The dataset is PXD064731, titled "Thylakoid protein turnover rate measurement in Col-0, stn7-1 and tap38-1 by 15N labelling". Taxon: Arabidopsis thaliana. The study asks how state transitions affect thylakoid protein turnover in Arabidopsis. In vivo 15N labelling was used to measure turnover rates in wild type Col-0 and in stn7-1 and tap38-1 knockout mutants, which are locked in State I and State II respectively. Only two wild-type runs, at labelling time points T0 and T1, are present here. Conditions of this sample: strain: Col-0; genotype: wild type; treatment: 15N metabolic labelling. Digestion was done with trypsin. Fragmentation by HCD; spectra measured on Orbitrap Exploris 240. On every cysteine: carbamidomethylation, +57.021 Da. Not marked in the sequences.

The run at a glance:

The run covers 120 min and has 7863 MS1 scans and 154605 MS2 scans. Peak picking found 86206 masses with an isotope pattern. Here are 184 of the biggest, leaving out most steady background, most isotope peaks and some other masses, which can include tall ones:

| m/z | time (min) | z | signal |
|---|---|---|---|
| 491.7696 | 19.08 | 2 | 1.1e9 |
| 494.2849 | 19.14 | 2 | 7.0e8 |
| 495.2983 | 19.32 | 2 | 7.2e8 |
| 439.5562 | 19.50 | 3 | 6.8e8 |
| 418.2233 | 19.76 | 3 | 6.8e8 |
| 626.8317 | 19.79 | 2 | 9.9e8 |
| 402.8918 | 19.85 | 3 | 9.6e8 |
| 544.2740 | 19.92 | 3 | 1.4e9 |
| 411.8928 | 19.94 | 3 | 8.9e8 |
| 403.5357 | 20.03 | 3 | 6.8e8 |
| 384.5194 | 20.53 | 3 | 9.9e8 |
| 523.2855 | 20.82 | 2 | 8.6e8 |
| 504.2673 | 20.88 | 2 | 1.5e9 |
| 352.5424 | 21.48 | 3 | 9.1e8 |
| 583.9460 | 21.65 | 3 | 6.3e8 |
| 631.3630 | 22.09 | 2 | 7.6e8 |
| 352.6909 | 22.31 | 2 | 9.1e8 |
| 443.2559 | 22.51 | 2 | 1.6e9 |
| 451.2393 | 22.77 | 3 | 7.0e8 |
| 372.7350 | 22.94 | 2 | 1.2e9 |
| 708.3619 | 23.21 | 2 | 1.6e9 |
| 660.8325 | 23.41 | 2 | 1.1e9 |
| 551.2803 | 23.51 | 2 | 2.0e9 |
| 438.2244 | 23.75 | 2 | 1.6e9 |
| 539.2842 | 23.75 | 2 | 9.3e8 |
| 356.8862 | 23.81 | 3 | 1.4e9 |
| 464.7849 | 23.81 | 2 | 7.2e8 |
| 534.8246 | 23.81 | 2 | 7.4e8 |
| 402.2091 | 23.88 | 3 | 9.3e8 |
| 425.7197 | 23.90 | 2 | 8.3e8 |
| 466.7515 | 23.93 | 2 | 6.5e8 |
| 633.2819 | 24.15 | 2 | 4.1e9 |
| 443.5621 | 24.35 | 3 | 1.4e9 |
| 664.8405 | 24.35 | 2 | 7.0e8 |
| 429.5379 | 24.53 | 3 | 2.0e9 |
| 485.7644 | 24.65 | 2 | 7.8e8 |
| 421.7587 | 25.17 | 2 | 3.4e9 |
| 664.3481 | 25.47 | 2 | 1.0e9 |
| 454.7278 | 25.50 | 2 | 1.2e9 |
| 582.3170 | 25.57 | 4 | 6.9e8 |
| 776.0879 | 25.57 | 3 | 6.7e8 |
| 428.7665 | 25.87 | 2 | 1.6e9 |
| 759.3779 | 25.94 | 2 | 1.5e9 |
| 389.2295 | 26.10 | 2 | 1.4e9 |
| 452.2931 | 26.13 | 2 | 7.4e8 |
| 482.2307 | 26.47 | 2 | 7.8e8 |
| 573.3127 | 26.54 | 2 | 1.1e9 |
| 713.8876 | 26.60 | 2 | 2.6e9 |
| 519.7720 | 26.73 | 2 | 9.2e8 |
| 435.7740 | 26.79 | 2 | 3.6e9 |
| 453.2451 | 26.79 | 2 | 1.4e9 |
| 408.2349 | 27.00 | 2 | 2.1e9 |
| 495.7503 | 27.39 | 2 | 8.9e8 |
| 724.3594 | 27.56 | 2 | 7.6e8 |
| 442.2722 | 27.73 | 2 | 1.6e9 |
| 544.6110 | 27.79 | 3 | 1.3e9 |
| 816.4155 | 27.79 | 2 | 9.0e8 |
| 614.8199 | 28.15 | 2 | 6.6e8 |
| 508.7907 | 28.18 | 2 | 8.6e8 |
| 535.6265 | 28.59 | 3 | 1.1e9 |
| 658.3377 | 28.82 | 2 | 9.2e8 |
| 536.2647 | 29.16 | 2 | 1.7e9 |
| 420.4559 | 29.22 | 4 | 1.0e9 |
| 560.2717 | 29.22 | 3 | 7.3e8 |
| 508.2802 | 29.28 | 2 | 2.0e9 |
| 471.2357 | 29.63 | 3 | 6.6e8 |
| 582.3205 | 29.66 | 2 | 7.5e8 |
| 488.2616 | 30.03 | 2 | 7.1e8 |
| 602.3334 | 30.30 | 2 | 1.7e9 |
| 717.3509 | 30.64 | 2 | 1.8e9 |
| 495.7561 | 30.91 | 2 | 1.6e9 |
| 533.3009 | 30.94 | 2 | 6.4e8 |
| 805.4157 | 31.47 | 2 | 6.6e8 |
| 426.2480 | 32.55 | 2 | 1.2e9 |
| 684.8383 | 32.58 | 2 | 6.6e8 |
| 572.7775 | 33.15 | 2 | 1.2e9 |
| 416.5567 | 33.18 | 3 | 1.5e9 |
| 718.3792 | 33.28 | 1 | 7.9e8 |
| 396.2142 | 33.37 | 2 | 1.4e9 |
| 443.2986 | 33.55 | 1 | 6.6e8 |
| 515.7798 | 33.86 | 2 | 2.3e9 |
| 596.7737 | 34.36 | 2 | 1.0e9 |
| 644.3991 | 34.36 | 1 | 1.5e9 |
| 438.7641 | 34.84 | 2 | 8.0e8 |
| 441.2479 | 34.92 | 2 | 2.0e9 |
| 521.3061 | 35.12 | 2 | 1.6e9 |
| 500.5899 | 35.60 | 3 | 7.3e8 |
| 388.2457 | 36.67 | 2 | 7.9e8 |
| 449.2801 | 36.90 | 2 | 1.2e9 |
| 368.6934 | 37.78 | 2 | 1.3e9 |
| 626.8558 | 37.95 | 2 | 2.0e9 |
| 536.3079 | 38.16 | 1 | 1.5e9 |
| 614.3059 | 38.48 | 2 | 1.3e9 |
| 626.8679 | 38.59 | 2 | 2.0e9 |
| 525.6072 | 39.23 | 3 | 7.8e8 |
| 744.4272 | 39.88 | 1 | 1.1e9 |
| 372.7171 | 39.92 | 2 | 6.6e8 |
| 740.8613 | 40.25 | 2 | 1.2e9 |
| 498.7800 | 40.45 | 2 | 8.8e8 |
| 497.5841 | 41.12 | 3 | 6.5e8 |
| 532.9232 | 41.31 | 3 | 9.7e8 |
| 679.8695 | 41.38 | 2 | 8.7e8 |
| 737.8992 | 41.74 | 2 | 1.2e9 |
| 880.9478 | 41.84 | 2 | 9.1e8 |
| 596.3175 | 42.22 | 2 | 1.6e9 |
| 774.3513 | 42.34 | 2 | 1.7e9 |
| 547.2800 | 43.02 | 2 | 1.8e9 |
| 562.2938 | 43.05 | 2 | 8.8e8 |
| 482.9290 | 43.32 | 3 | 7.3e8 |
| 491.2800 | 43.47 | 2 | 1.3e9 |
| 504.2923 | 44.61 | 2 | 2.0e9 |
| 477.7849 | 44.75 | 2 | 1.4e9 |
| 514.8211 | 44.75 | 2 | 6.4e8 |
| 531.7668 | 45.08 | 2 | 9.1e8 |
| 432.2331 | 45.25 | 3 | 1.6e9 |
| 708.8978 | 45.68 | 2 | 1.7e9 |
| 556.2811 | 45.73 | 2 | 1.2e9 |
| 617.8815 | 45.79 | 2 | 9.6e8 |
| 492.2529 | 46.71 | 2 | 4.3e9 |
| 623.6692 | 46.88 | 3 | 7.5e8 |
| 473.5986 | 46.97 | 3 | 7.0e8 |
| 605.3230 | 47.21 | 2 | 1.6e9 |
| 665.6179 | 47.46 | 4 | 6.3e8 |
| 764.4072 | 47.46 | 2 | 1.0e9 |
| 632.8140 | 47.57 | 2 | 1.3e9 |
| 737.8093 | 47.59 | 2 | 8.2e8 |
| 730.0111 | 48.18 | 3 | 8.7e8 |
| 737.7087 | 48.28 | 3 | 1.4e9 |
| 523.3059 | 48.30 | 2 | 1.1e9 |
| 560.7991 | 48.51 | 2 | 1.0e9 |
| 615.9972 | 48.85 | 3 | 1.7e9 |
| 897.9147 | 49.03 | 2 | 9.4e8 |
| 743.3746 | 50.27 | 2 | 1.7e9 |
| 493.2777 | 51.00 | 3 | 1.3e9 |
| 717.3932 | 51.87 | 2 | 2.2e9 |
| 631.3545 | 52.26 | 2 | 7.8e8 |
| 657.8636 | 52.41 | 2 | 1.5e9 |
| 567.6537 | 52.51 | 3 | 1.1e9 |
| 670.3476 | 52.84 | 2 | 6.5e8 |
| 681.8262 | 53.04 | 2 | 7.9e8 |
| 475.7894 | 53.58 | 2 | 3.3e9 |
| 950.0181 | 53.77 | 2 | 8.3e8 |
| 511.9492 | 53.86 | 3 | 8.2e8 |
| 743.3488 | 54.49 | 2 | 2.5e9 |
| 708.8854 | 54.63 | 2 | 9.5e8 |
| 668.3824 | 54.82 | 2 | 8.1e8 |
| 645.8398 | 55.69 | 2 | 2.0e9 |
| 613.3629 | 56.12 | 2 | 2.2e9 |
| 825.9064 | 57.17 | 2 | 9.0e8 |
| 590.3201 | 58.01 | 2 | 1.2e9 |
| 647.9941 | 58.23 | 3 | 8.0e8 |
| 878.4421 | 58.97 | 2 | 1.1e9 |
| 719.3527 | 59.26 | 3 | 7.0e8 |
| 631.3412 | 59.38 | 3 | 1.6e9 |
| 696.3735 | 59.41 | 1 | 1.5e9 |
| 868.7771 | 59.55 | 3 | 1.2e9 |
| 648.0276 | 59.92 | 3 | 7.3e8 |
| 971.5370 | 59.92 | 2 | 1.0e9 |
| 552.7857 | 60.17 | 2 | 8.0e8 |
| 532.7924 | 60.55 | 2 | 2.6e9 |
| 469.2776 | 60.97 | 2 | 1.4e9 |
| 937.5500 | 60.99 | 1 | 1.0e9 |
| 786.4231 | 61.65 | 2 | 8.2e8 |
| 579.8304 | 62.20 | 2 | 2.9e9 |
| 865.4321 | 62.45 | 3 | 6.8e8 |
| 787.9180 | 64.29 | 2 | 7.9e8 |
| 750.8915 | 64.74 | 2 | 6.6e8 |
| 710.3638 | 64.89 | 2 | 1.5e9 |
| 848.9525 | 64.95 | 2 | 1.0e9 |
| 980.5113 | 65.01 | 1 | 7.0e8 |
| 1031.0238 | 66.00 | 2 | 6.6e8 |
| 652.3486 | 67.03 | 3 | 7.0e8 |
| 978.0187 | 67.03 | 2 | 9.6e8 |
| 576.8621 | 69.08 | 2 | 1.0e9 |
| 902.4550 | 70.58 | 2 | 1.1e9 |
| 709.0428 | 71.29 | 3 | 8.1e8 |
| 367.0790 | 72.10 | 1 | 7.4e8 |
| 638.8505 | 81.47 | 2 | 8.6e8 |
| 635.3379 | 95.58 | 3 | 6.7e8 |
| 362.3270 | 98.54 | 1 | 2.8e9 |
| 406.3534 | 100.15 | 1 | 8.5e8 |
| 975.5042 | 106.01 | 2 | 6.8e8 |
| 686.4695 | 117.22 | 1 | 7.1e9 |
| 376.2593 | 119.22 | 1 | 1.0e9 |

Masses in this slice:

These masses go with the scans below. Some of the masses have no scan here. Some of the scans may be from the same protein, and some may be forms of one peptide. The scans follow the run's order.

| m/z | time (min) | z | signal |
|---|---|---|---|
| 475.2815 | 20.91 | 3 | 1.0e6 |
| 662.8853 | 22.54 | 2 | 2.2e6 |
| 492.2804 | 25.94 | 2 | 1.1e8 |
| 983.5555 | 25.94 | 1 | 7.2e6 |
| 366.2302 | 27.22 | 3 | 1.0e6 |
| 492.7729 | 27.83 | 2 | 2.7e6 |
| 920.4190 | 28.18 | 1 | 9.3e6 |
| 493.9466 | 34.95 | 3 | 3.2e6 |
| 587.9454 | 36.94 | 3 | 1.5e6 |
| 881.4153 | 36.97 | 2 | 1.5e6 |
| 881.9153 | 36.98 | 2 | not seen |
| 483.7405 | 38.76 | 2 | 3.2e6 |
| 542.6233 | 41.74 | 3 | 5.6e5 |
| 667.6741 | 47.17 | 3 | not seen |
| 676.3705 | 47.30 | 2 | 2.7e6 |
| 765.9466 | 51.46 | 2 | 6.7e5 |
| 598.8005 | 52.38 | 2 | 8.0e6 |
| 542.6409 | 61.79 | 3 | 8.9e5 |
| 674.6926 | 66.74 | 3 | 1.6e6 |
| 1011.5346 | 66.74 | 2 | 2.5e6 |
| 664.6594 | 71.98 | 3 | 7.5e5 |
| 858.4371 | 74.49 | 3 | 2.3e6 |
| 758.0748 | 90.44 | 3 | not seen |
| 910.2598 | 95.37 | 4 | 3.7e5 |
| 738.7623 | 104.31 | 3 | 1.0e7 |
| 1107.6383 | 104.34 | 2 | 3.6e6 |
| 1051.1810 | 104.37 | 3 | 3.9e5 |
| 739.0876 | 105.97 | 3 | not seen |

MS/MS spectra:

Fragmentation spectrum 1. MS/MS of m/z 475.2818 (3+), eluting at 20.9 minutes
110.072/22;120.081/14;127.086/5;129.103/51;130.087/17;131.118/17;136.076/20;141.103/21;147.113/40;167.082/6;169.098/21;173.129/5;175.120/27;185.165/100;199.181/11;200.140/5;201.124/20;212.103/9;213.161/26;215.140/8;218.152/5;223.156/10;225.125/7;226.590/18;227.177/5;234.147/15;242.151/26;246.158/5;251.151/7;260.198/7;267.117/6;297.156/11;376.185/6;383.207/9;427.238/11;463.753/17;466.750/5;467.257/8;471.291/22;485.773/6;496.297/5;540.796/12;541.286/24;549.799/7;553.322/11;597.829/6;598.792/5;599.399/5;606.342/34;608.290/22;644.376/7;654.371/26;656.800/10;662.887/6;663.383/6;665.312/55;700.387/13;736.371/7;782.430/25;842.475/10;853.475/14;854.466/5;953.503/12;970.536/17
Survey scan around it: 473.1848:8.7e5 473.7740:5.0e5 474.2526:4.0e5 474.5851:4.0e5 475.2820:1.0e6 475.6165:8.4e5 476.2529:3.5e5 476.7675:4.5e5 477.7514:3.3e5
Sequences that fit: {"VILQQNEKPNLK": "almost certain"}
Matched peaks: 129.103 -> y1-18, 130.087 -> y1-17, 147.113 -> y1, 185.165 -> a2, 213.161 -> b2, 260.198 -> y2, 471.291 -> y4, 485.773 -> y8^2+, 540.796 -> y9-18^2+, 541.286 -> y9-17^2+, 549.799 -> y9^2+, 597.829 -> y10-17^2+, 606.342 -> y10^2+, 654.371 -> y11-17^2+, 662.887 -> y11^2+, 663.383 -> y11^2+ isotope, 842.475 -> y7, 953.503 -> y8-17, 970.536 -> y8

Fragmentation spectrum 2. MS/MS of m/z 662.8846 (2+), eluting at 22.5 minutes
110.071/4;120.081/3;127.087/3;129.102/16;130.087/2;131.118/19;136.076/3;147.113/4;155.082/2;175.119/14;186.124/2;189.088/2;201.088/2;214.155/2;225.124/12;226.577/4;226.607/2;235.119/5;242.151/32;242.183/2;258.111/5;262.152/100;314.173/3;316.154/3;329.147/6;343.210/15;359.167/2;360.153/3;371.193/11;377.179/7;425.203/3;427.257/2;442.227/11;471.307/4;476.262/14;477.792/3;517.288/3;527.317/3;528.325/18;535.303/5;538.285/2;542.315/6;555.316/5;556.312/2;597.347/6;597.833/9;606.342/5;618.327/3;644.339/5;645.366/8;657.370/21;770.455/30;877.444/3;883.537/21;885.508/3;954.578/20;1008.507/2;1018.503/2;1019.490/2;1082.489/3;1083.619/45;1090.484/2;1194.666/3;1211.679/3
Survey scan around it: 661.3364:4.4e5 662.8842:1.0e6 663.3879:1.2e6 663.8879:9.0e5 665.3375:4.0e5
Sequences that fit: {"IQEALLEGKPAR": "almost certain"}
Matched peaks: 175.119 -> y1, 186.124 -> internal GK, 201.088 -> internal EA, 214.155 -> a2, 225.124 -> b2-17, 242.151 -> b2, 258.111 -> internal QE, 314.173 -> internal EAL, 329.147 -> internal QEA, 343.210 -> y3, 371.193 -> b3, 425.203 -> b4-17, 427.257 -> internal EALL, 442.227 -> b4, 471.307 -> y4, 477.792 -> y9^2+, 527.317 -> a5, 528.325 -> y5, 538.285 -> b5-17, 542.315 -> y10^2+, 555.316 -> b5, 597.833 -> y11-17^2+, 606.342 -> y11^2+, 657.370 -> y6, 770.455 -> y7, 883.537 -> y8, 954.578 -> y9, 1083.619 -> y10, 1211.679 -> y11

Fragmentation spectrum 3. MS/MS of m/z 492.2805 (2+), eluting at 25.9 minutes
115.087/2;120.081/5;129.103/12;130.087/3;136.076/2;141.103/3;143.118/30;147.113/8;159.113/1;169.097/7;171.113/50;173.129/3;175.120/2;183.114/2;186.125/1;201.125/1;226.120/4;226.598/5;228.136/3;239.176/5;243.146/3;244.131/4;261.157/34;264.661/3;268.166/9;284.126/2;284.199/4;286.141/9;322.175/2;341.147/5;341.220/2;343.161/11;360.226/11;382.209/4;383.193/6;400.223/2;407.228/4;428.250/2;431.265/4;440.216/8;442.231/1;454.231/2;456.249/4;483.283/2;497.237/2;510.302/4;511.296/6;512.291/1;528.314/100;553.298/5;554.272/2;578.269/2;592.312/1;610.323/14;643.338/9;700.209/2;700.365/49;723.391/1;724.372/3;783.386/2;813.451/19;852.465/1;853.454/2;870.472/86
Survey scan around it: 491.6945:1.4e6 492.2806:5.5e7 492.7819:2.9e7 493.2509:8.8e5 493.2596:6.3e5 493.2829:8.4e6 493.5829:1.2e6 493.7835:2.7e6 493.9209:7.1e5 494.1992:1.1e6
Sequences that fit: {"IGLGDPAVNK": "almost certain"}
Matched peaks: 129.103 -> y1-18, 130.087 -> y1-17, 141.103 -> internal PA-28, 143.118 -> a2, 147.113 -> y1, 169.097 -> internal PA, 171.113 -> b2, 228.136 -> internal GLG, 243.146 -> y2-18, 244.131 -> y2-17, 261.157 -> y2, 264.661 -> y5^2+, 268.166 -> internal PAV, 284.126 -> internal DPA, 284.199 -> b3, 286.141 -> internal LGD, 322.175 -> y6^2+, 341.147 -> internal GDPA, 341.220 -> b4, 343.161 -> internal GLGD, 360.226 -> y3, 382.209 -> internal PAVN, 383.193 -> internal LGDP, 407.228 -> y8^2+, 428.250 -> a5, 431.265 -> y4, 456.249 -> b5, 528.314 -> y5, 553.298 -> b6, 643.338 -> y6, 700.365 -> y7, 813.451 -> y8, 852.465 -> y9-18, 853.454 -> y9-17, 870.472 -> y9

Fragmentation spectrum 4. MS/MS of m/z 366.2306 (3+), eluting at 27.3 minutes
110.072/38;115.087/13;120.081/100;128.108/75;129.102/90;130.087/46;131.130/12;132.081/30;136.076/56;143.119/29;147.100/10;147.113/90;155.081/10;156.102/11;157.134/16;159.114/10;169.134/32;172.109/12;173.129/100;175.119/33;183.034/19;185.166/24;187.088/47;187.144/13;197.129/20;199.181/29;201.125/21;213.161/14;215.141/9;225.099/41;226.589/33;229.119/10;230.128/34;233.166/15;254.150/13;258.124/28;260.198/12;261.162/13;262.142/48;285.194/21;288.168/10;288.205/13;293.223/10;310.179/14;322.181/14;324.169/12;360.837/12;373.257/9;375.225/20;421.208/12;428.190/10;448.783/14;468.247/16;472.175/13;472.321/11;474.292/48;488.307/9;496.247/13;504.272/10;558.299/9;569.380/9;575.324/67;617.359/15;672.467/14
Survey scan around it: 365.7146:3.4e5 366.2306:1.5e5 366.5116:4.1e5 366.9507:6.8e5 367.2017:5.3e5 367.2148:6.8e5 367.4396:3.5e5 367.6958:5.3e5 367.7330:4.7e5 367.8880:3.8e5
Sequences that fit: {"SISHVVITLK": "about even"}
Matched peaks: 110.072 -> imm H, 129.102 -> y1-18, 130.087 -> y1-17, 147.113 -> y1, 173.129 -> a2, 201.125 -> b2, 260.198 -> y2, 324.169 -> internal SHV, 448.783 -> y8^2+, 672.467 -> y6

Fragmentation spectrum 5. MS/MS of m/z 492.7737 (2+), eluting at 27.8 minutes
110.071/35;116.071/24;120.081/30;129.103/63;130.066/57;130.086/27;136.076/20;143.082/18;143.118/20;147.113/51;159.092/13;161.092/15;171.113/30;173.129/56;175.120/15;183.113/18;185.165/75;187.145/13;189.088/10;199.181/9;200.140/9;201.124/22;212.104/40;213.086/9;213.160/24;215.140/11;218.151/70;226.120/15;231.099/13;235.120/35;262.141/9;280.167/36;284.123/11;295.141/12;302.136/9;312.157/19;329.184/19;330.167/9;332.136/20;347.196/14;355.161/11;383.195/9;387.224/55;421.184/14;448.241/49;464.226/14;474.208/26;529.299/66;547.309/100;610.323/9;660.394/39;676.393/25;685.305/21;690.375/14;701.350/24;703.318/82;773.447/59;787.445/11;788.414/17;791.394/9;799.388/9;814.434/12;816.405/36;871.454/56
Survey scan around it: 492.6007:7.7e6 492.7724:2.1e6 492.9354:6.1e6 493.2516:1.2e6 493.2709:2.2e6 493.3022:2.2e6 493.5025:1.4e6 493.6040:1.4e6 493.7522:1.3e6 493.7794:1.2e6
Compared with scan 3, the neutral mass is about 0.99 Da heavier. The peaks in common include scan 3's b2 and y1. Moved by the same mass: that scan's y2 to 262.141, y5 to 529.299, y7 to 701.350, y8 to 814.434, y9 to 871.454.
Sequences that fit: {"IGLGDPAVN(deam)K": "almost certain"}
Matched peaks: 129.103 -> y1-18, 130.086 -> y1-17, 143.118 -> a2, 147.113 -> y1, 171.113 -> b2, 262.141 -> y2, 529.299 -> y5, 701.350 -> y7, 814.434 -> y8, 871.454 -> y9

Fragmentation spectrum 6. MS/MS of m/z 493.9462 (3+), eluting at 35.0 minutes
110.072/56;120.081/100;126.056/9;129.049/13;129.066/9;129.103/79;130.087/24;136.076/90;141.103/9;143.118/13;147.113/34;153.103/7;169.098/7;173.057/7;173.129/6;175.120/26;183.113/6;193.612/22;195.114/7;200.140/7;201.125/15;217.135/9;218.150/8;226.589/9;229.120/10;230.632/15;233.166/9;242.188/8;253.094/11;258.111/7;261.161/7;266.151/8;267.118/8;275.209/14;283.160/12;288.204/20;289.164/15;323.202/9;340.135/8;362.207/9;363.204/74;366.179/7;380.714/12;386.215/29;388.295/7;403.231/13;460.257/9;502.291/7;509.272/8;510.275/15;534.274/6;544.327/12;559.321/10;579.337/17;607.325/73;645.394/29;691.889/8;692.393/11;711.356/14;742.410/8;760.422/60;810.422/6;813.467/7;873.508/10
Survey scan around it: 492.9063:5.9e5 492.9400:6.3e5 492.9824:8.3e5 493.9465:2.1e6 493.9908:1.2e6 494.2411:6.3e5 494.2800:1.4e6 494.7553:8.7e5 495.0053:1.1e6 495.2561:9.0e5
Sequences that fit: {"PPPAPFIDGAELKK": "almost certain"}
Matched peaks: 120.081 -> imm F, 129.066 -> internal GA, 129.103 -> y1-18, 130.087 -> y1-17, 141.103 -> internal PA-28, 147.113 -> y1, 169.098 -> internal PA, 173.057 -> internal DG, 195.114 -> b2, 201.125 -> internal ID-28, 229.120 -> internal ID, 233.166 -> internal FI-28, 242.188 -> internal LK, 258.111 -> internal GAE, 261.161 -> internal FI, 266.151 -> internal PPA, 275.209 -> y2, 323.202 -> y6^2+, 363.204 -> b4, 380.714 -> y7^2+, 388.295 -> y3, 460.257 -> b5, 510.275 -> internal PPAPF, 559.321 -> y10^2+, 607.325 -> b6, 645.394 -> y6, 691.889 -> y13^2+, 692.393 -> y13^2+ isotope, 742.410 -> y7-18, 760.422 -> y7, 873.508 -> y8

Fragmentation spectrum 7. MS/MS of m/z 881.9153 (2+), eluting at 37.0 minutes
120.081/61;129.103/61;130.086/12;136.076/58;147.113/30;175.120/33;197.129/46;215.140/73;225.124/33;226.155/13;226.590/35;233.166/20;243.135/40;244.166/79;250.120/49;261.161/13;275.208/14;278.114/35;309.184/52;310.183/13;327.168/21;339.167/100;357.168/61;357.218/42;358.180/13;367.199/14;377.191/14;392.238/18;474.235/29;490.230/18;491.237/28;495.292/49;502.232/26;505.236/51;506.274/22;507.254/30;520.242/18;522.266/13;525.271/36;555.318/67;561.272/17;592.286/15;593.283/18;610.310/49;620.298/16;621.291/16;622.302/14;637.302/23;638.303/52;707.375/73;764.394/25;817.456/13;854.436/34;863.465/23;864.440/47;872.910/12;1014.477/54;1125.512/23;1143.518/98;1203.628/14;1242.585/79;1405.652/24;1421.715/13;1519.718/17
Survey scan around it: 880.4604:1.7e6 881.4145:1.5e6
Sequences that fit: {"ELNYVECFPDGYKK with an M+1 precursor": "almost certain"}
Matched peaks: 120.081 -> imm F, 129.103 -> y1-18, 130.086 -> y1-17, 136.076 -> imm Y, 147.113 -> y1, 215.140 -> a2, 225.124 -> b2-18, 243.135 -> b2, 250.120 -> internal NY-28, 275.208 -> y2, 278.114 -> internal NY, 339.167 -> b3-18, 495.292 -> y4, 502.232 -> b4-18, 520.242 -> b4, 561.272 -> internal PDGYK, 707.375 -> y6, 854.436 -> y7, 1014.477 -> y8, 1125.512 -> y9-18, 1143.518 -> y9, 1242.585 -> y10, 1405.652 -> y11

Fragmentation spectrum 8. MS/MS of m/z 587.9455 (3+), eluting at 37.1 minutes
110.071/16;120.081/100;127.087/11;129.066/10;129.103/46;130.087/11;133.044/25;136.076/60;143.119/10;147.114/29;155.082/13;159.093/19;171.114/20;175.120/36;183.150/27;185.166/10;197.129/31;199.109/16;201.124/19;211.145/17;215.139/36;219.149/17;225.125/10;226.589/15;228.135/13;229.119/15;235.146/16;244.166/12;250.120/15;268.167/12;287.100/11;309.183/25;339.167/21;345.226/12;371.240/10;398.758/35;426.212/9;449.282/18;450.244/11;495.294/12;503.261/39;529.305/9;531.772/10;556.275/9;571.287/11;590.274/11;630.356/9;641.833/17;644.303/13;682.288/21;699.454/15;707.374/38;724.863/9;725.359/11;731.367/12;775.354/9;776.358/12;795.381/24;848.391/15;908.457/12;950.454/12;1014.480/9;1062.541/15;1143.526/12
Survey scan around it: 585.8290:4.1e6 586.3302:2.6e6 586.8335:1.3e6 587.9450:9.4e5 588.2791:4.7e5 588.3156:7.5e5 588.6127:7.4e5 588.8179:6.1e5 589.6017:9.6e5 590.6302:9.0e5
Sequences that fit: {"ELNYVECFPDGYKK": "highly likely"}
Matched peaks: 120.081 -> imm F, 129.103 -> y1-18, 130.087 -> y1-17, 133.044 -> imm C(cam), 136.076 -> imm Y, 147.114 -> y1, 215.139 -> a2, 225.125 -> b2-18, 339.167 -> b3-18, 495.294 -> y4, 707.374 -> y6, 1014.480 -> y8, 1143.526 -> y9

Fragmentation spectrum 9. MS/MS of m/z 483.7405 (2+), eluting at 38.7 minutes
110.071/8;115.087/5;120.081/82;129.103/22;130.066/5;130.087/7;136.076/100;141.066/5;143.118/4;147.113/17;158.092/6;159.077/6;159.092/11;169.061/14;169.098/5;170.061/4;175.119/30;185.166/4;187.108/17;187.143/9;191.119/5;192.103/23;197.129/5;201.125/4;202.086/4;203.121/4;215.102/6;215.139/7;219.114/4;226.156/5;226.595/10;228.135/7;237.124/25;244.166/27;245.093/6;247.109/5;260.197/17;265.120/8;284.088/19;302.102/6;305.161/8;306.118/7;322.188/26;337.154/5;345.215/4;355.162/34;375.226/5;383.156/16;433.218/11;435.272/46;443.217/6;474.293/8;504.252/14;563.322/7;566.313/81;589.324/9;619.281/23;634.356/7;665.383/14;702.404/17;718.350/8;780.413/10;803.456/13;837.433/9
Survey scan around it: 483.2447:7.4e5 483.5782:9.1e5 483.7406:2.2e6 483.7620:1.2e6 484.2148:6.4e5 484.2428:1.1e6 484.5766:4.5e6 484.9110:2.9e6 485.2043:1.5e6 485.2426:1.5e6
Sequences that fit: {"EGDVMLFR": "almost certain"}
Matched peaks: 120.081 -> imm F, 158.092 -> y1-17, 159.077 -> a2, 169.061 -> b2-18, 175.119 -> y1, 284.088 -> b3-18, 302.102 -> b3, 305.161 -> y2-17, 322.188 -> y2, 383.156 -> b4-18, 435.272 -> y3, 566.313 -> y4, 665.383 -> y5, 780.413 -> y6, 837.433 -> y7
Probably co-isolated: YTLDVDLK (2+, m/z 483.76): 147.113 -> y1, 260.197 -> y2, 265.120 -> b2, 375.226 -> y3, 474.293 -> y4, 589.324 -> y5, 702.404 -> y6, 803.456 -> y7

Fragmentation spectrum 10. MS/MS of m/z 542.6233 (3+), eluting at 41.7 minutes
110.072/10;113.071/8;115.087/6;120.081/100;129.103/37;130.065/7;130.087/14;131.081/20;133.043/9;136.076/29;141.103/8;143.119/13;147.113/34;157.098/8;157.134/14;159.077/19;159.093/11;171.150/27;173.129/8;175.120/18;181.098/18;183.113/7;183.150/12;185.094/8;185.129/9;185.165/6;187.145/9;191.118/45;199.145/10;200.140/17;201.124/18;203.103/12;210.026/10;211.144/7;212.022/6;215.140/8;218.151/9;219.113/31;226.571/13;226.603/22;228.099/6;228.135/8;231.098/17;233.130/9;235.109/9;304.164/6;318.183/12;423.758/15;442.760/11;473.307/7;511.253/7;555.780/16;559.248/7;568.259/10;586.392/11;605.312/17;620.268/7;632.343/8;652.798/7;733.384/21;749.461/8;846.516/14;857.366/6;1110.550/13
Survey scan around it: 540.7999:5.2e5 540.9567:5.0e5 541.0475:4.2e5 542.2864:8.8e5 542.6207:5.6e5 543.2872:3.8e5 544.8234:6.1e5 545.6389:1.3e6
Sequences that fit: {"TEISSSSSPYAIALAK with an M+1 precursor": "highly likely"}
Matched peaks: 129.103 -> y1-18, 130.087 -> y1-17, 136.076 -> imm Y, 147.113 -> y1, 200.140 -> y2-18, 201.124 -> y2-17, 203.103 -> a2, 218.151 -> y2, 231.098 -> b2, 423.758 -> y8^2+, 586.392 -> y6, 632.343 -> y13-18^2+, 749.461 -> y7, 846.516 -> y8

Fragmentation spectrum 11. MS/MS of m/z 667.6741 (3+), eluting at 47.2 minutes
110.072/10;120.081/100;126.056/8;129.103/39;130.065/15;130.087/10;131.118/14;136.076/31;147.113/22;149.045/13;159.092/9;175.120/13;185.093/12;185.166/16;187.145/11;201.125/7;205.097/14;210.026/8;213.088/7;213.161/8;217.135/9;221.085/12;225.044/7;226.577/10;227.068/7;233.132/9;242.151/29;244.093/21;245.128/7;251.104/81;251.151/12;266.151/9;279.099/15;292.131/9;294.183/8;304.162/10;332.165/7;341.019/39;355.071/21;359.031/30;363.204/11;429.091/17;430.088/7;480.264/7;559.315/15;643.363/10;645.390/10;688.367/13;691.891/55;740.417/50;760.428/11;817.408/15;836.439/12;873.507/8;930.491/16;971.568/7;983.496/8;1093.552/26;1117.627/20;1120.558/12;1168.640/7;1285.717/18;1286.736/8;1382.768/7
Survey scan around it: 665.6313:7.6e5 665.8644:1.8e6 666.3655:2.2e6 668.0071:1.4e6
Relative to scan 6, the neutral mass is about 521.18 Da heavier. The peaks in common include that scan's y1, y6, y7, y8, y10^2+ and y13^2+.
Sequences that fit: {"DYQDPPPAPFIDGAELKK": "almost certain"}
Matched peaks: 120.081 -> imm F, 129.103 -> y1-18, 130.087 -> y1-17, 136.076 -> imm Y, 147.113 -> y1, 185.093 -> internal DP-28, 213.088 -> internal DP, 217.135 -> internal PF-28, 244.093 -> internal QD, 245.128 -> internal PF, 251.104 -> a2, 266.151 -> internal PPA, 279.099 -> b2, 292.131 -> internal YQ, 363.204 -> internal PPPA, 559.315 -> y10^2+, 643.363 -> y12^2+, 645.390 -> y6, 691.891 -> y13^2+, 740.417 -> y14^2+, 760.428 -> y7, 873.507 -> y8, 1117.627 -> y10, 1285.717 -> y12, 1382.768 -> y13

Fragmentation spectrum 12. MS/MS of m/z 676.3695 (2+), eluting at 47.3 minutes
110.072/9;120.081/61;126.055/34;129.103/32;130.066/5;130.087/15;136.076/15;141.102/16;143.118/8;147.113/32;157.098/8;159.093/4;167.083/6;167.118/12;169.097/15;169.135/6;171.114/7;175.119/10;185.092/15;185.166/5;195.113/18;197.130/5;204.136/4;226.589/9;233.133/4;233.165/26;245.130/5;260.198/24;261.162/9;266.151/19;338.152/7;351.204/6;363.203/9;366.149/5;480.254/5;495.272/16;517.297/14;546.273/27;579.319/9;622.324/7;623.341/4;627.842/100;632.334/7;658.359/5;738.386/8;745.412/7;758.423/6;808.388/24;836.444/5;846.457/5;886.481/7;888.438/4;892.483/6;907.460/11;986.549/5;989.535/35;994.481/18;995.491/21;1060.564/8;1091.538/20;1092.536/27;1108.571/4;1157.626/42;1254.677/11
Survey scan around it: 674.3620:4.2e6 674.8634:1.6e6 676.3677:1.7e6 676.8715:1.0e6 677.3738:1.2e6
Against scan 6, the neutral mass is about 128.09 Da lighter. Shared peaks include scan 6's b2, b4 and y1. Shifted by that mass, divided by the ion's charge: that scan's y3 to 260.198 (y2 here), y6 to 517.297 (y5 here), y7 to 632.334 (y6 here), y8 to 745.412 (y7 here), y10^2+ to 495.272 (y9^2+ here).
Sequences that fit: {"PPPAPFIDGAELK": "almost certain"}
Matched peaks: 120.081 -> imm F, 129.103 -> y1-18, 130.087 -> y1-17, 141.102 -> internal PA-28, 147.113 -> y1, 167.118 -> a2, 169.097 -> internal PA, 195.113 -> b2, 233.165 -> internal FI-28, 245.130 -> internal PF, 260.198 -> y2, 261.162 -> internal FI, 266.151 -> internal PPA, 363.203 -> b4, 495.272 -> y9^2+, 517.297 -> y5, 579.319 -> y11^2+, 627.842 -> y12^2+, 632.334 -> y6, 745.412 -> y7, 892.483 -> y8, 989.535 -> y9, 1060.564 -> y10, 1092.536 -> b11, 1157.626 -> y11, 1254.677 -> y12

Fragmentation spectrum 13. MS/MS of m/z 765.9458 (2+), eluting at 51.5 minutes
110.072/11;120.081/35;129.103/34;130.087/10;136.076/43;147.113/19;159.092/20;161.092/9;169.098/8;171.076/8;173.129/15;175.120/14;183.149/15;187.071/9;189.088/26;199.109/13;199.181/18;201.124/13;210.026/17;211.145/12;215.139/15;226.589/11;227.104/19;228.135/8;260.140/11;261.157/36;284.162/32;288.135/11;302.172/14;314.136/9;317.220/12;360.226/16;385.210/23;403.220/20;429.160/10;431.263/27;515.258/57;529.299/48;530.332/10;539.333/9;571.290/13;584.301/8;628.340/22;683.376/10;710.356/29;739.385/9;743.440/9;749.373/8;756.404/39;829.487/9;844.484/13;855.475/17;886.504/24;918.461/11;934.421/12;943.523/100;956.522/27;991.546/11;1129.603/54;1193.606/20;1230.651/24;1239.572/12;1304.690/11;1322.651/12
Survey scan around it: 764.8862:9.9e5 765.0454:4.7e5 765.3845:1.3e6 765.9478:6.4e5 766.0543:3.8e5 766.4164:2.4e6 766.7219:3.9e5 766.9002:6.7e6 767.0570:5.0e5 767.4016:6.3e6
Sequences that fit: {"ILSTEAIQSIQSLK": "about even"}
Matched peaks: 129.103 -> y1-18, 130.087 -> y1-17, 147.113 -> y1, 199.181 -> a2, 943.523 -> b9, 1304.690 -> y12
Probably co-isolated: FKEEDGIDYAAVTVQLPGGER (3+, m/z 765.39): 175.120 -> y1, 515.258 -> y5, 628.340 -> y6, 756.404 -> y7, 934.421 -> b8, 956.522 -> y9

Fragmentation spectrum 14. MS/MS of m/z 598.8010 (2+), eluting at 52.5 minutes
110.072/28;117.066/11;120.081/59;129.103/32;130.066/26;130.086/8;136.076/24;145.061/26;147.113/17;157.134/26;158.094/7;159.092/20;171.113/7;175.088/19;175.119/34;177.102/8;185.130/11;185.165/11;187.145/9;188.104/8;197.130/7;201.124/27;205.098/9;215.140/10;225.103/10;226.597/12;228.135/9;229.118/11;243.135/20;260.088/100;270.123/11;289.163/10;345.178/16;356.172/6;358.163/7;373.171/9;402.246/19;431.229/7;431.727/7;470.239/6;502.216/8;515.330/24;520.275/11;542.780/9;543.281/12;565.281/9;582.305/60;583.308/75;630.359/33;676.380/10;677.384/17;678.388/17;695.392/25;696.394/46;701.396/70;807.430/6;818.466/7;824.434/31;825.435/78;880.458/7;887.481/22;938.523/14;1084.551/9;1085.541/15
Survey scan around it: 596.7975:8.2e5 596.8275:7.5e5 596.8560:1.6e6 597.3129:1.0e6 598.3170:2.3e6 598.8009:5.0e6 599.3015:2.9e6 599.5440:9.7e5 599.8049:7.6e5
Sequences that fit: {"SGDIELPYFR": "almost certain"}
Matched peaks: 117.066 -> a2, 120.081 -> imm F, 136.076 -> imm Y, 145.061 -> b2, 158.094 -> y1-17, 175.119 -> y1, 260.088 -> b3, 345.178 -> a4, 358.163 -> internal DIE, 373.171 -> b4, 502.216 -> b5, 565.281 -> y4-17, 582.305 -> y4, 695.392 -> y5, 824.434 -> y6

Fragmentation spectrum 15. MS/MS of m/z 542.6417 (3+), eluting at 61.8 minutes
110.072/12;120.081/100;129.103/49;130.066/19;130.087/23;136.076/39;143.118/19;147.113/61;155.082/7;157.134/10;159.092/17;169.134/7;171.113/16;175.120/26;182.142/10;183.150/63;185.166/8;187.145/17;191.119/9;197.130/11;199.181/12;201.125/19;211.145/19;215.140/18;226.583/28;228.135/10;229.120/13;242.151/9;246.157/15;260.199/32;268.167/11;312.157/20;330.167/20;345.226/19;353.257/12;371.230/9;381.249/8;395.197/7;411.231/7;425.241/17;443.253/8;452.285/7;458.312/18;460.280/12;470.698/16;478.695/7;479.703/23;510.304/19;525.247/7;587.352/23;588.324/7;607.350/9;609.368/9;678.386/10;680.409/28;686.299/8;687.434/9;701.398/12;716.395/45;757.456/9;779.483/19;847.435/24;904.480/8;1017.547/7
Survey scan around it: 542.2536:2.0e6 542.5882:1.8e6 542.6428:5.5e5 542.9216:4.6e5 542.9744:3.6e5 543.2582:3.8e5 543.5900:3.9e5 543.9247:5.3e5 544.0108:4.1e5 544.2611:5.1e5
Sequences that fit: {"KPANVVAVMEELVAR": "almost certain"}
Matched peaks: 175.120 -> y1, 246.157 -> y2, 345.226 -> y3, 411.231 -> b4, 458.312 -> y4, 510.304 -> b5, 587.352 -> y5, 609.368 -> b6, 680.409 -> b7, 716.395 -> y6, 779.483 -> b8, 847.435 -> y7, 1017.547 -> y9

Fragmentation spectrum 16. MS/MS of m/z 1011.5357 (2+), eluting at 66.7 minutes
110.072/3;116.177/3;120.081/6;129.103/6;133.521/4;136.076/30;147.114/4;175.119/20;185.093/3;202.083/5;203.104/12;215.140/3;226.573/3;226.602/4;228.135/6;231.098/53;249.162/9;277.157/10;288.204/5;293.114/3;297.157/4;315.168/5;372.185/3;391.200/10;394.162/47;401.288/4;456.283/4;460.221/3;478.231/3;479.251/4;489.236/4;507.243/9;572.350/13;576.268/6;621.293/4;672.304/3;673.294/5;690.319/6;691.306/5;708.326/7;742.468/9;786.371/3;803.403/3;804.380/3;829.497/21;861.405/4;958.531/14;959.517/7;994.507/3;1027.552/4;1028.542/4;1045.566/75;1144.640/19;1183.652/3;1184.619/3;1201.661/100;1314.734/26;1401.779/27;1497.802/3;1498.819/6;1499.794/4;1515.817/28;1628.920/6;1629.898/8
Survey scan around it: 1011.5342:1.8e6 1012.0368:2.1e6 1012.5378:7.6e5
Sequences that fit: {"TEYLNSLGVSESGLGNLIR": "almost certain"}
Matched peaks: 136.076 -> imm Y, 175.119 -> y1, 202.083 -> internal NS, 203.104 -> a2, 228.135 -> internal LN, 231.098 -> b2, 249.162 -> internal YL-28, 277.157 -> internal YL, 288.204 -> y2, 293.114 -> internal EY, 297.157 -> internal LNS-18, 315.168 -> internal LNS, 391.200 -> internal YLN, 394.162 -> b3, 401.288 -> y3, 478.231 -> internal YLNS, 479.251 -> a4, 489.236 -> b4-18, 507.243 -> b4, 572.350 -> y5, 621.293 -> b5, 690.319 -> b6-18, 691.306 -> b6-17, 708.326 -> b6, 742.468 -> y7, 803.403 -> b7-18, 804.380 -> b7-17, 829.497 -> y8, 861.405 -> b8-17, 958.531 -> y9, 1027.552 -> y10-18, 1028.542 -> y10-17, 1045.566 -> y10, 1144.640 -> y11, 1183.652 -> y12-18, 1184.619 -> y12-17, 1201.661 -> y12, 1314.734 -> y13, 1401.779 -> y14, 1497.802 -> y15-18, 1515.817 -> y15, 1628.920 -> y16

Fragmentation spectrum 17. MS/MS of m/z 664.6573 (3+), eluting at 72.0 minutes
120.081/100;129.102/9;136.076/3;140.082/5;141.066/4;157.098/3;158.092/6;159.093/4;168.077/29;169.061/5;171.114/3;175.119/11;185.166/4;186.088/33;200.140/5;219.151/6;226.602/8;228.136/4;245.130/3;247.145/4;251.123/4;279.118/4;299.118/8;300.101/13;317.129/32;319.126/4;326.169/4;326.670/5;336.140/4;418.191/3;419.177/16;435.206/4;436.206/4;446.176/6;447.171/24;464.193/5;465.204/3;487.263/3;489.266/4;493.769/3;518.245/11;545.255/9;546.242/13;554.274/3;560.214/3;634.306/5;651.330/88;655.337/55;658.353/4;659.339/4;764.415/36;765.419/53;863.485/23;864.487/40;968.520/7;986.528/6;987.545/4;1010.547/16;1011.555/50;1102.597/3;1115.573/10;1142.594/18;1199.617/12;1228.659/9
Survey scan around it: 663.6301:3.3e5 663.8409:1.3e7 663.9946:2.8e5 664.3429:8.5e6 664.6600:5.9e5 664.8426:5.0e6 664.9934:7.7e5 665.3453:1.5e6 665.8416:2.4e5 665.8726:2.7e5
Sequences that fit: {"ACADAAIEGFPTWIINDK": "about even"}
Matched peaks: 120.081 -> imm F, 129.102 -> y1-18, 159.093 -> imm W, 489.266 -> y4, 493.769 -> y8^2+, 560.214 -> b6, 651.330 -> y11-18^2+, 968.520 -> y8-18, 986.528 -> y8, 1115.573 -> y9-18
Probably co-isolated: QGMFVIPFMTR (2+, m/z 663.84): 175.119 -> y1, 186.088 -> b2, 317.129 -> b3, 464.193 -> b4, 554.274 -> y4, 764.415 -> y6, 863.485 -> y7, 1010.547 -> y8

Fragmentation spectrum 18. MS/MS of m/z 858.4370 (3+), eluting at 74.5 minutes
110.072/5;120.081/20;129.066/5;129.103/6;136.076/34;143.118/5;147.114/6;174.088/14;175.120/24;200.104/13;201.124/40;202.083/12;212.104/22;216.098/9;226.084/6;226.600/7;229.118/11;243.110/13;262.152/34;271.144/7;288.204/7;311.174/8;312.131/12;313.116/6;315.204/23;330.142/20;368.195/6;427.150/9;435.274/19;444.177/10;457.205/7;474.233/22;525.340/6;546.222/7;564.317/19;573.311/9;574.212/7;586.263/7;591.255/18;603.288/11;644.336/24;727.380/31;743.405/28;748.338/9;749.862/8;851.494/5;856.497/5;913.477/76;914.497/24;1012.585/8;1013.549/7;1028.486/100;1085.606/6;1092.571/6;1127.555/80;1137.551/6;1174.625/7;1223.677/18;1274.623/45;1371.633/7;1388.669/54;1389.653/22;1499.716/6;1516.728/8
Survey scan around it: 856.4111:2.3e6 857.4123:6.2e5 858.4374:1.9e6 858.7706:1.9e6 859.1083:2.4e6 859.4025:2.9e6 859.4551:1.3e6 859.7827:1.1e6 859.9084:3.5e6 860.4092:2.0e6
Sequences that fit: {"AQAANFPFCTIEPNVGIVAVPDSR": "highly likely"}
Matched peaks: 120.081 -> imm F, 175.120 -> y1, 200.104 -> b2, 262.152 -> y2, 271.144 -> b3, 311.174 -> internal PNV, 368.195 -> internal PNVG, 457.205 -> y4-17, 474.233 -> y4, 586.263 -> b6-17, 603.288 -> b6, 644.336 -> y6, 743.405 -> y7, 748.338 -> internal PFCTIE, 856.497 -> y8, 1012.585 -> y10, 1223.677 -> y12
Probably co-isolated: NSQNFVDWYEFLR (2+, m/z 859.41): 202.083 -> b2, 288.204 -> y2, 330.142 -> b3, 435.274 -> y3, 564.317 -> y4, 591.255 -> b5, 727.380 -> y5, 1028.486 -> y7, 1127.555 -> y8, 1274.623 -> y9, 1388.669 -> y10, 1516.728 -> y11

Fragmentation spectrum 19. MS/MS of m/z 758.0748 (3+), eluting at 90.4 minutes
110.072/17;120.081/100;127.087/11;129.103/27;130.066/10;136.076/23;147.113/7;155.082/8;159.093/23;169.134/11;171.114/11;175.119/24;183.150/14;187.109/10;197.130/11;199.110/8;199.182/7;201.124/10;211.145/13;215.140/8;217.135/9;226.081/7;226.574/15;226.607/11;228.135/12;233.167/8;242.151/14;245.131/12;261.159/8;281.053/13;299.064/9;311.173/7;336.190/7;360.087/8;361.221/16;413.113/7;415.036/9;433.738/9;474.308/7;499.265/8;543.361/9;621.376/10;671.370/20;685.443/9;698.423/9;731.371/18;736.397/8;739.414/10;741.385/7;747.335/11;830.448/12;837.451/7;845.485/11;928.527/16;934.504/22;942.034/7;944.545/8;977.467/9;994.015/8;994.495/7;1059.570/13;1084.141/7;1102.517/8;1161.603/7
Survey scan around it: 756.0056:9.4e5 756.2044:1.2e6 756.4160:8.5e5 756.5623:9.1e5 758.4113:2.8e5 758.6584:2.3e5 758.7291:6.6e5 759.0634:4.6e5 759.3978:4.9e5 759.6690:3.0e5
Sequences that fit: no confident match

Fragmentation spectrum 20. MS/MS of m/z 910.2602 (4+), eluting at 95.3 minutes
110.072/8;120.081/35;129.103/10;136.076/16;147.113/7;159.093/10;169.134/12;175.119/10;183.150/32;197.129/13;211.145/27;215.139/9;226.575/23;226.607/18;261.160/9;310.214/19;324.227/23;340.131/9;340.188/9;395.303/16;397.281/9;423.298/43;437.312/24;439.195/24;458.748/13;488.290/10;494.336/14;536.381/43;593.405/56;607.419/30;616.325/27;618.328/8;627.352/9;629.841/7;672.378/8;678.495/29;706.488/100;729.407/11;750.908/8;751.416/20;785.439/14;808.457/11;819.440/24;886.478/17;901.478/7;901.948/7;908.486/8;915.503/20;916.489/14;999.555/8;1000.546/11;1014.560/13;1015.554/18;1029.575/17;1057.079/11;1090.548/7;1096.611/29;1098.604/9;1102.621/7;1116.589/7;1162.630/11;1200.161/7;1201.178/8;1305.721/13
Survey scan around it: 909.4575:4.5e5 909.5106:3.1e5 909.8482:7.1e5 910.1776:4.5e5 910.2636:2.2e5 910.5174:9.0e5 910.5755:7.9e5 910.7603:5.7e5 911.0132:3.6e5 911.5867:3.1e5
Sequences that fit: {"DSHVPVLAPLPIGFAVFM(ox)VHLATIPITGTGINPAR": "highly likely"}
Matched peaks: 110.072 -> imm H, 120.081 -> imm F, 175.119 -> y1, 310.214 -> internal PVL, 324.227 -> internal LPI, 340.131 -> b3, 439.195 -> b4, 458.748 -> b9^2+, 627.352 -> y6, 785.439 -> y8, 819.440 -> b8, 886.478 -> y9, 916.489 -> b9, 999.555 -> y10, 1029.575 -> b10, 1096.611 -> y11, 1162.630 -> y22-18^2+, 1200.161 -> y23^2+

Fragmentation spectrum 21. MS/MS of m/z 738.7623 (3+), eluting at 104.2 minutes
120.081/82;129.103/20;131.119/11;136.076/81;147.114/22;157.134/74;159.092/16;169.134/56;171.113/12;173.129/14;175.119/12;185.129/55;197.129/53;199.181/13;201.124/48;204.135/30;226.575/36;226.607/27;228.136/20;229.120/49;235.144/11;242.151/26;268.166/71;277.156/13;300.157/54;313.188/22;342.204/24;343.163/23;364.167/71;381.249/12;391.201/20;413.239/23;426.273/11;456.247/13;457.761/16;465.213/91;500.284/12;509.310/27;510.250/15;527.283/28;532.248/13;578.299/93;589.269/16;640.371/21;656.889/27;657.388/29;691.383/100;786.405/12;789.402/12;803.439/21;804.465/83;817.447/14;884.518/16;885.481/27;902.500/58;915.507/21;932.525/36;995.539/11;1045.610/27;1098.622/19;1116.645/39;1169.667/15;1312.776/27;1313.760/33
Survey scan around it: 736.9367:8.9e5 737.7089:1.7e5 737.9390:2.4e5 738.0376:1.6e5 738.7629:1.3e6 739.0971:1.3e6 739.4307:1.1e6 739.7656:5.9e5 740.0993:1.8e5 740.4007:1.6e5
Sequences that fit: {"ALDLNLYVPVALQLLLTCGK": "almost certain"}
Matched peaks: 129.103 -> y1-18, 136.076 -> imm Y, 147.114 -> y1, 157.134 -> a2, 169.134 -> internal VP-28, 171.113 -> internal VA, 185.129 -> b2, 197.129 -> internal VP, 201.124 -> internal LD-28, 204.135 -> y2, 228.136 -> internal LN, 229.120 -> internal LD, 242.151 -> internal LQ, 268.166 -> internal PVA, 277.156 -> internal LY, 300.157 -> b3, 313.188 -> internal ALQ, 342.204 -> internal LDL, 343.163 -> internal DLN, 364.167 -> y3, 381.249 -> internal PVAL, 391.201 -> internal NLY, 413.239 -> b4, 426.273 -> internal ALQL, 456.247 -> internal LDLN, 457.761 -> y8-18^2+, 465.213 -> y4, 509.310 -> internal PVALQ, 527.283 -> b5, 578.299 -> y5, 640.371 -> b6, 656.889 -> y12^2+, 657.388 -> y12^2+ isotope, 691.383 -> y6, 786.405 -> b7-17, 803.439 -> b7, 804.465 -> y7, 885.481 -> b8-17, 902.500 -> b8, 915.507 -> y8-17, 932.525 -> y8, 1045.610 -> y9, 1098.622 -> b10, 1116.645 -> y10, 1169.667 -> b11, 1312.776 -> y12

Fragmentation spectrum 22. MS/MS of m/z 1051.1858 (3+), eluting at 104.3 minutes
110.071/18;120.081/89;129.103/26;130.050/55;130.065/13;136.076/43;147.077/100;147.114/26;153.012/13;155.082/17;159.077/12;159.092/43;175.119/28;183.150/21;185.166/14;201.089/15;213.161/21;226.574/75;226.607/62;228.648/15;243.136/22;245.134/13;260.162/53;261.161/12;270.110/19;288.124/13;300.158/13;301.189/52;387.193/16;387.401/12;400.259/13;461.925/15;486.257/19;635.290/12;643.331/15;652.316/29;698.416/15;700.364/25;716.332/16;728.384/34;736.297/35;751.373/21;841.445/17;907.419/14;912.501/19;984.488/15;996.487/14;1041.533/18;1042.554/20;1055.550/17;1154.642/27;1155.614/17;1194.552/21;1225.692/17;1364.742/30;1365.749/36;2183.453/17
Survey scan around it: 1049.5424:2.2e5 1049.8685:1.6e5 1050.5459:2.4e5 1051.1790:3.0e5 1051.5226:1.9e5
Sequences that fit: {"VLSGEIELAELAEMTGFSLDQANETNQLQ with an M+1 precursor": "more likely than not", "VLSGEIELAELAEMTGFSLDQAN(deam)ETNQLQ": "less likely"}
The 1 Da shift has two readings: isotope or deamidation.
Matched peaks for the first candidate: 120.081 -> imm F, 130.050 -> y1-17, 147.077 -> y1, 185.166 -> a2, 213.161 -> b2, 243.136 -> y2-17, 260.162 -> y2, 300.158 -> internal GEI, 486.257 -> b5, 728.384 -> b7, 912.501 -> b9, 1154.642 -> b11

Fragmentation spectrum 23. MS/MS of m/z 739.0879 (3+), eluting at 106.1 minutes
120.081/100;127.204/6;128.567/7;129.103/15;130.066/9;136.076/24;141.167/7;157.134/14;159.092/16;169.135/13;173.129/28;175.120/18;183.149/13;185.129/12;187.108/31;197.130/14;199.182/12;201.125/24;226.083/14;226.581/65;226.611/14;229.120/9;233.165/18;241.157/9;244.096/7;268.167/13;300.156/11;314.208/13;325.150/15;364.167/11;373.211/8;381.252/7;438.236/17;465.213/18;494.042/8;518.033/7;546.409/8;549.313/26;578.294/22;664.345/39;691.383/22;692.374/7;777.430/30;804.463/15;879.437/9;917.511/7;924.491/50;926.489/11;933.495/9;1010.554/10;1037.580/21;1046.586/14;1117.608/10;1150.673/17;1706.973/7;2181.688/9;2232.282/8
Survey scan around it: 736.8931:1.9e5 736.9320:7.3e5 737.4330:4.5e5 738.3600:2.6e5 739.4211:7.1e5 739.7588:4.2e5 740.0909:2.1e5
Relative to scan 21, the neutral mass is about 0.98 Da heavier. The peaks in common include that scan's b2, b3, y3, y4, y5, y6 and y7. Moved by the same mass: that scan's y8 to 933.495, y9 to 1046.586, y10 to 1117.608.
Sequences that fit: {"ALDLNLYVPVALQ(deam)LLLTCGK": "almost certain"}
Matched peaks: 129.103 -> y1-18, 136.076 -> imm Y, 157.134 -> a2, 185.129 -> b2, 187.108 -> y2-17, 268.167 -> internal PVA, 300.156 -> b3, 364.167 -> y3, 381.252 -> internal PVAL, 465.213 -> y4, 578.294 -> y5, 691.383 -> y6, 804.463 -> y7, 933.495 -> y8, 1046.586 -> y9, 1117.608 -> y10

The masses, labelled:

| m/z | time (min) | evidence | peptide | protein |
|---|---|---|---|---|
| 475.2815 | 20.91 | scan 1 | VILQQNEKPNLK | EMB506 |
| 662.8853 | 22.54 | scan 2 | IQEALLEGKPAR | ENGD-2 |
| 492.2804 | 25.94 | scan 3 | IGLGDPAVNK | Bifunctional inhibitor/plant lipid transfer protein/seed storage helical domain-containing protein (A0A654ESF6) |
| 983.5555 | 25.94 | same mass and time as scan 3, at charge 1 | IGLGDPAVNK | Bifunctional inhibitor/plant lipid transfer protein/seed storage helical domain-containing protein (A0A654ESF6) |
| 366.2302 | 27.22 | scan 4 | SISHVVITLK (only a guess) | RIN1, if the peptide is right |
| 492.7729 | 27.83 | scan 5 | IGLGDPAVN(deam)K | Bifunctional inhibitor/plant lipid transfer protein/seed storage helical domain-containing protein (A0A654ESF6) |
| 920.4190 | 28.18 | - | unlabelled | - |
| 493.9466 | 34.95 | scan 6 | PPPAPFIDGAELKK | PIP2-1 |
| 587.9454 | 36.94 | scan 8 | ELNYVECFPDGYKK | LTO1 |
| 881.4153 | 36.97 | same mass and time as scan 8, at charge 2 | ELNYVECFPDGYKK | LTO1 |
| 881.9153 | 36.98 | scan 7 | ELNYVECFPDGYKK with an M+1 precursor | LTO1 |
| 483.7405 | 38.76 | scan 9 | EGDVMLFR | ENGD-2 |
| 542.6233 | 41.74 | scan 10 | TEISSSSSPYAIALAK with an M+1 precursor | LTO1 |
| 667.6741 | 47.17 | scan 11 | DYQDPPPAPFIDGAELKK | PIP2-1 |
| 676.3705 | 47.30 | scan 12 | PPPAPFIDGAELK | PIP2-1 |
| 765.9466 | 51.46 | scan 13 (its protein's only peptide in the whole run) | ILSTEAIQSIQSLK (uncertain) | THA8, if the peptide is right (rests on one peptide) |
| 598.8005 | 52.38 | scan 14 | SGDIELPYFR | LTO1 |
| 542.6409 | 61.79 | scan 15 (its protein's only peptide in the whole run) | KPANVVAVMEELVAR | SWA1 (rests on one peptide) |
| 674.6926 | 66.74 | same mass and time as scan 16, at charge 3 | TEYLNSLGVSESGLGNLIR | ENGD-2 |
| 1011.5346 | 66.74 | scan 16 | TEYLNSLGVSESGLGNLIR | ENGD-2 |
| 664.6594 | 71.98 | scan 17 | ACADAAIEGFPTWIINDK (uncertain) | LTO1, if the peptide is right |
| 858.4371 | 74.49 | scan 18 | AQAANFPFCTIEPNVGIVAVPDSR | ENGD-2 |
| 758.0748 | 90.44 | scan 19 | unlabelled | - |
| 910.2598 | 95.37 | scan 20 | DSHVPVLAPLPIGFAVFM(ox)VHLATIPITGTGINPAR | PIP2-1 (or a close relative) |
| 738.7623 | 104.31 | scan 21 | ALDLNLYVPVALQLLLTCGK | Bifunctional inhibitor/plant lipid transfer protein/seed storage helical domain-containing protein (A0A654ESF6) |
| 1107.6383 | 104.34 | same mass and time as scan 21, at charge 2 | ALDLNLYVPVALQLLLTCGK | Bifunctional inhibitor/plant lipid transfer protein/seed storage helical domain-containing protein (A0A654ESF6) |
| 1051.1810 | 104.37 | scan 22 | VLSGEIELAELAEMTGFSLDQANETNQLQ with an M+1 precursor (uncertain) | LTO1, if the peptide is right |
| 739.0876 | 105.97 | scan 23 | ALDLNLYVPVALQ(deam)LLLTCGK | Bifunctional inhibitor/plant lipid transfer protein/seed storage helical domain-containing protein (A0A654ESF6) |

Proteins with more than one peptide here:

- Scans 2, 9, 16 and 18: 4 peptides of Obg-like ATPase 1 (ENGD-2, F4I3J0). These scans cover residues 79-102, 223-234, 311-329 and 411-418 of its 421 residues.
- Scans 3, 5, 21 and 23: 2 peptides of Bifunctional inhibitor/plant lipid transfer protein/seed storage helical domain-containing protein (AN1_LOCUS7698, A0A654ESF6). These scans cover residues 228-237 and 262-281 of its 291 residues.
- Scans 6, 11, 12 and 20: 4 peptides of Aquaporin PIP2-1 (PIP2-1, P43286). These scans cover residues 17-34 and 197-231 of its 287 residues. 1 of the peptides could also come from a close relative.
- Scans 7, 8, 10 and 14: 3 peptides of Thiol-disulfide oxidoreductase LTO1 (LTO1, Q8L540). These scans cover residues 253-278 and 310-323 of its 376 residues. Scans 17 and 22 may belong here too.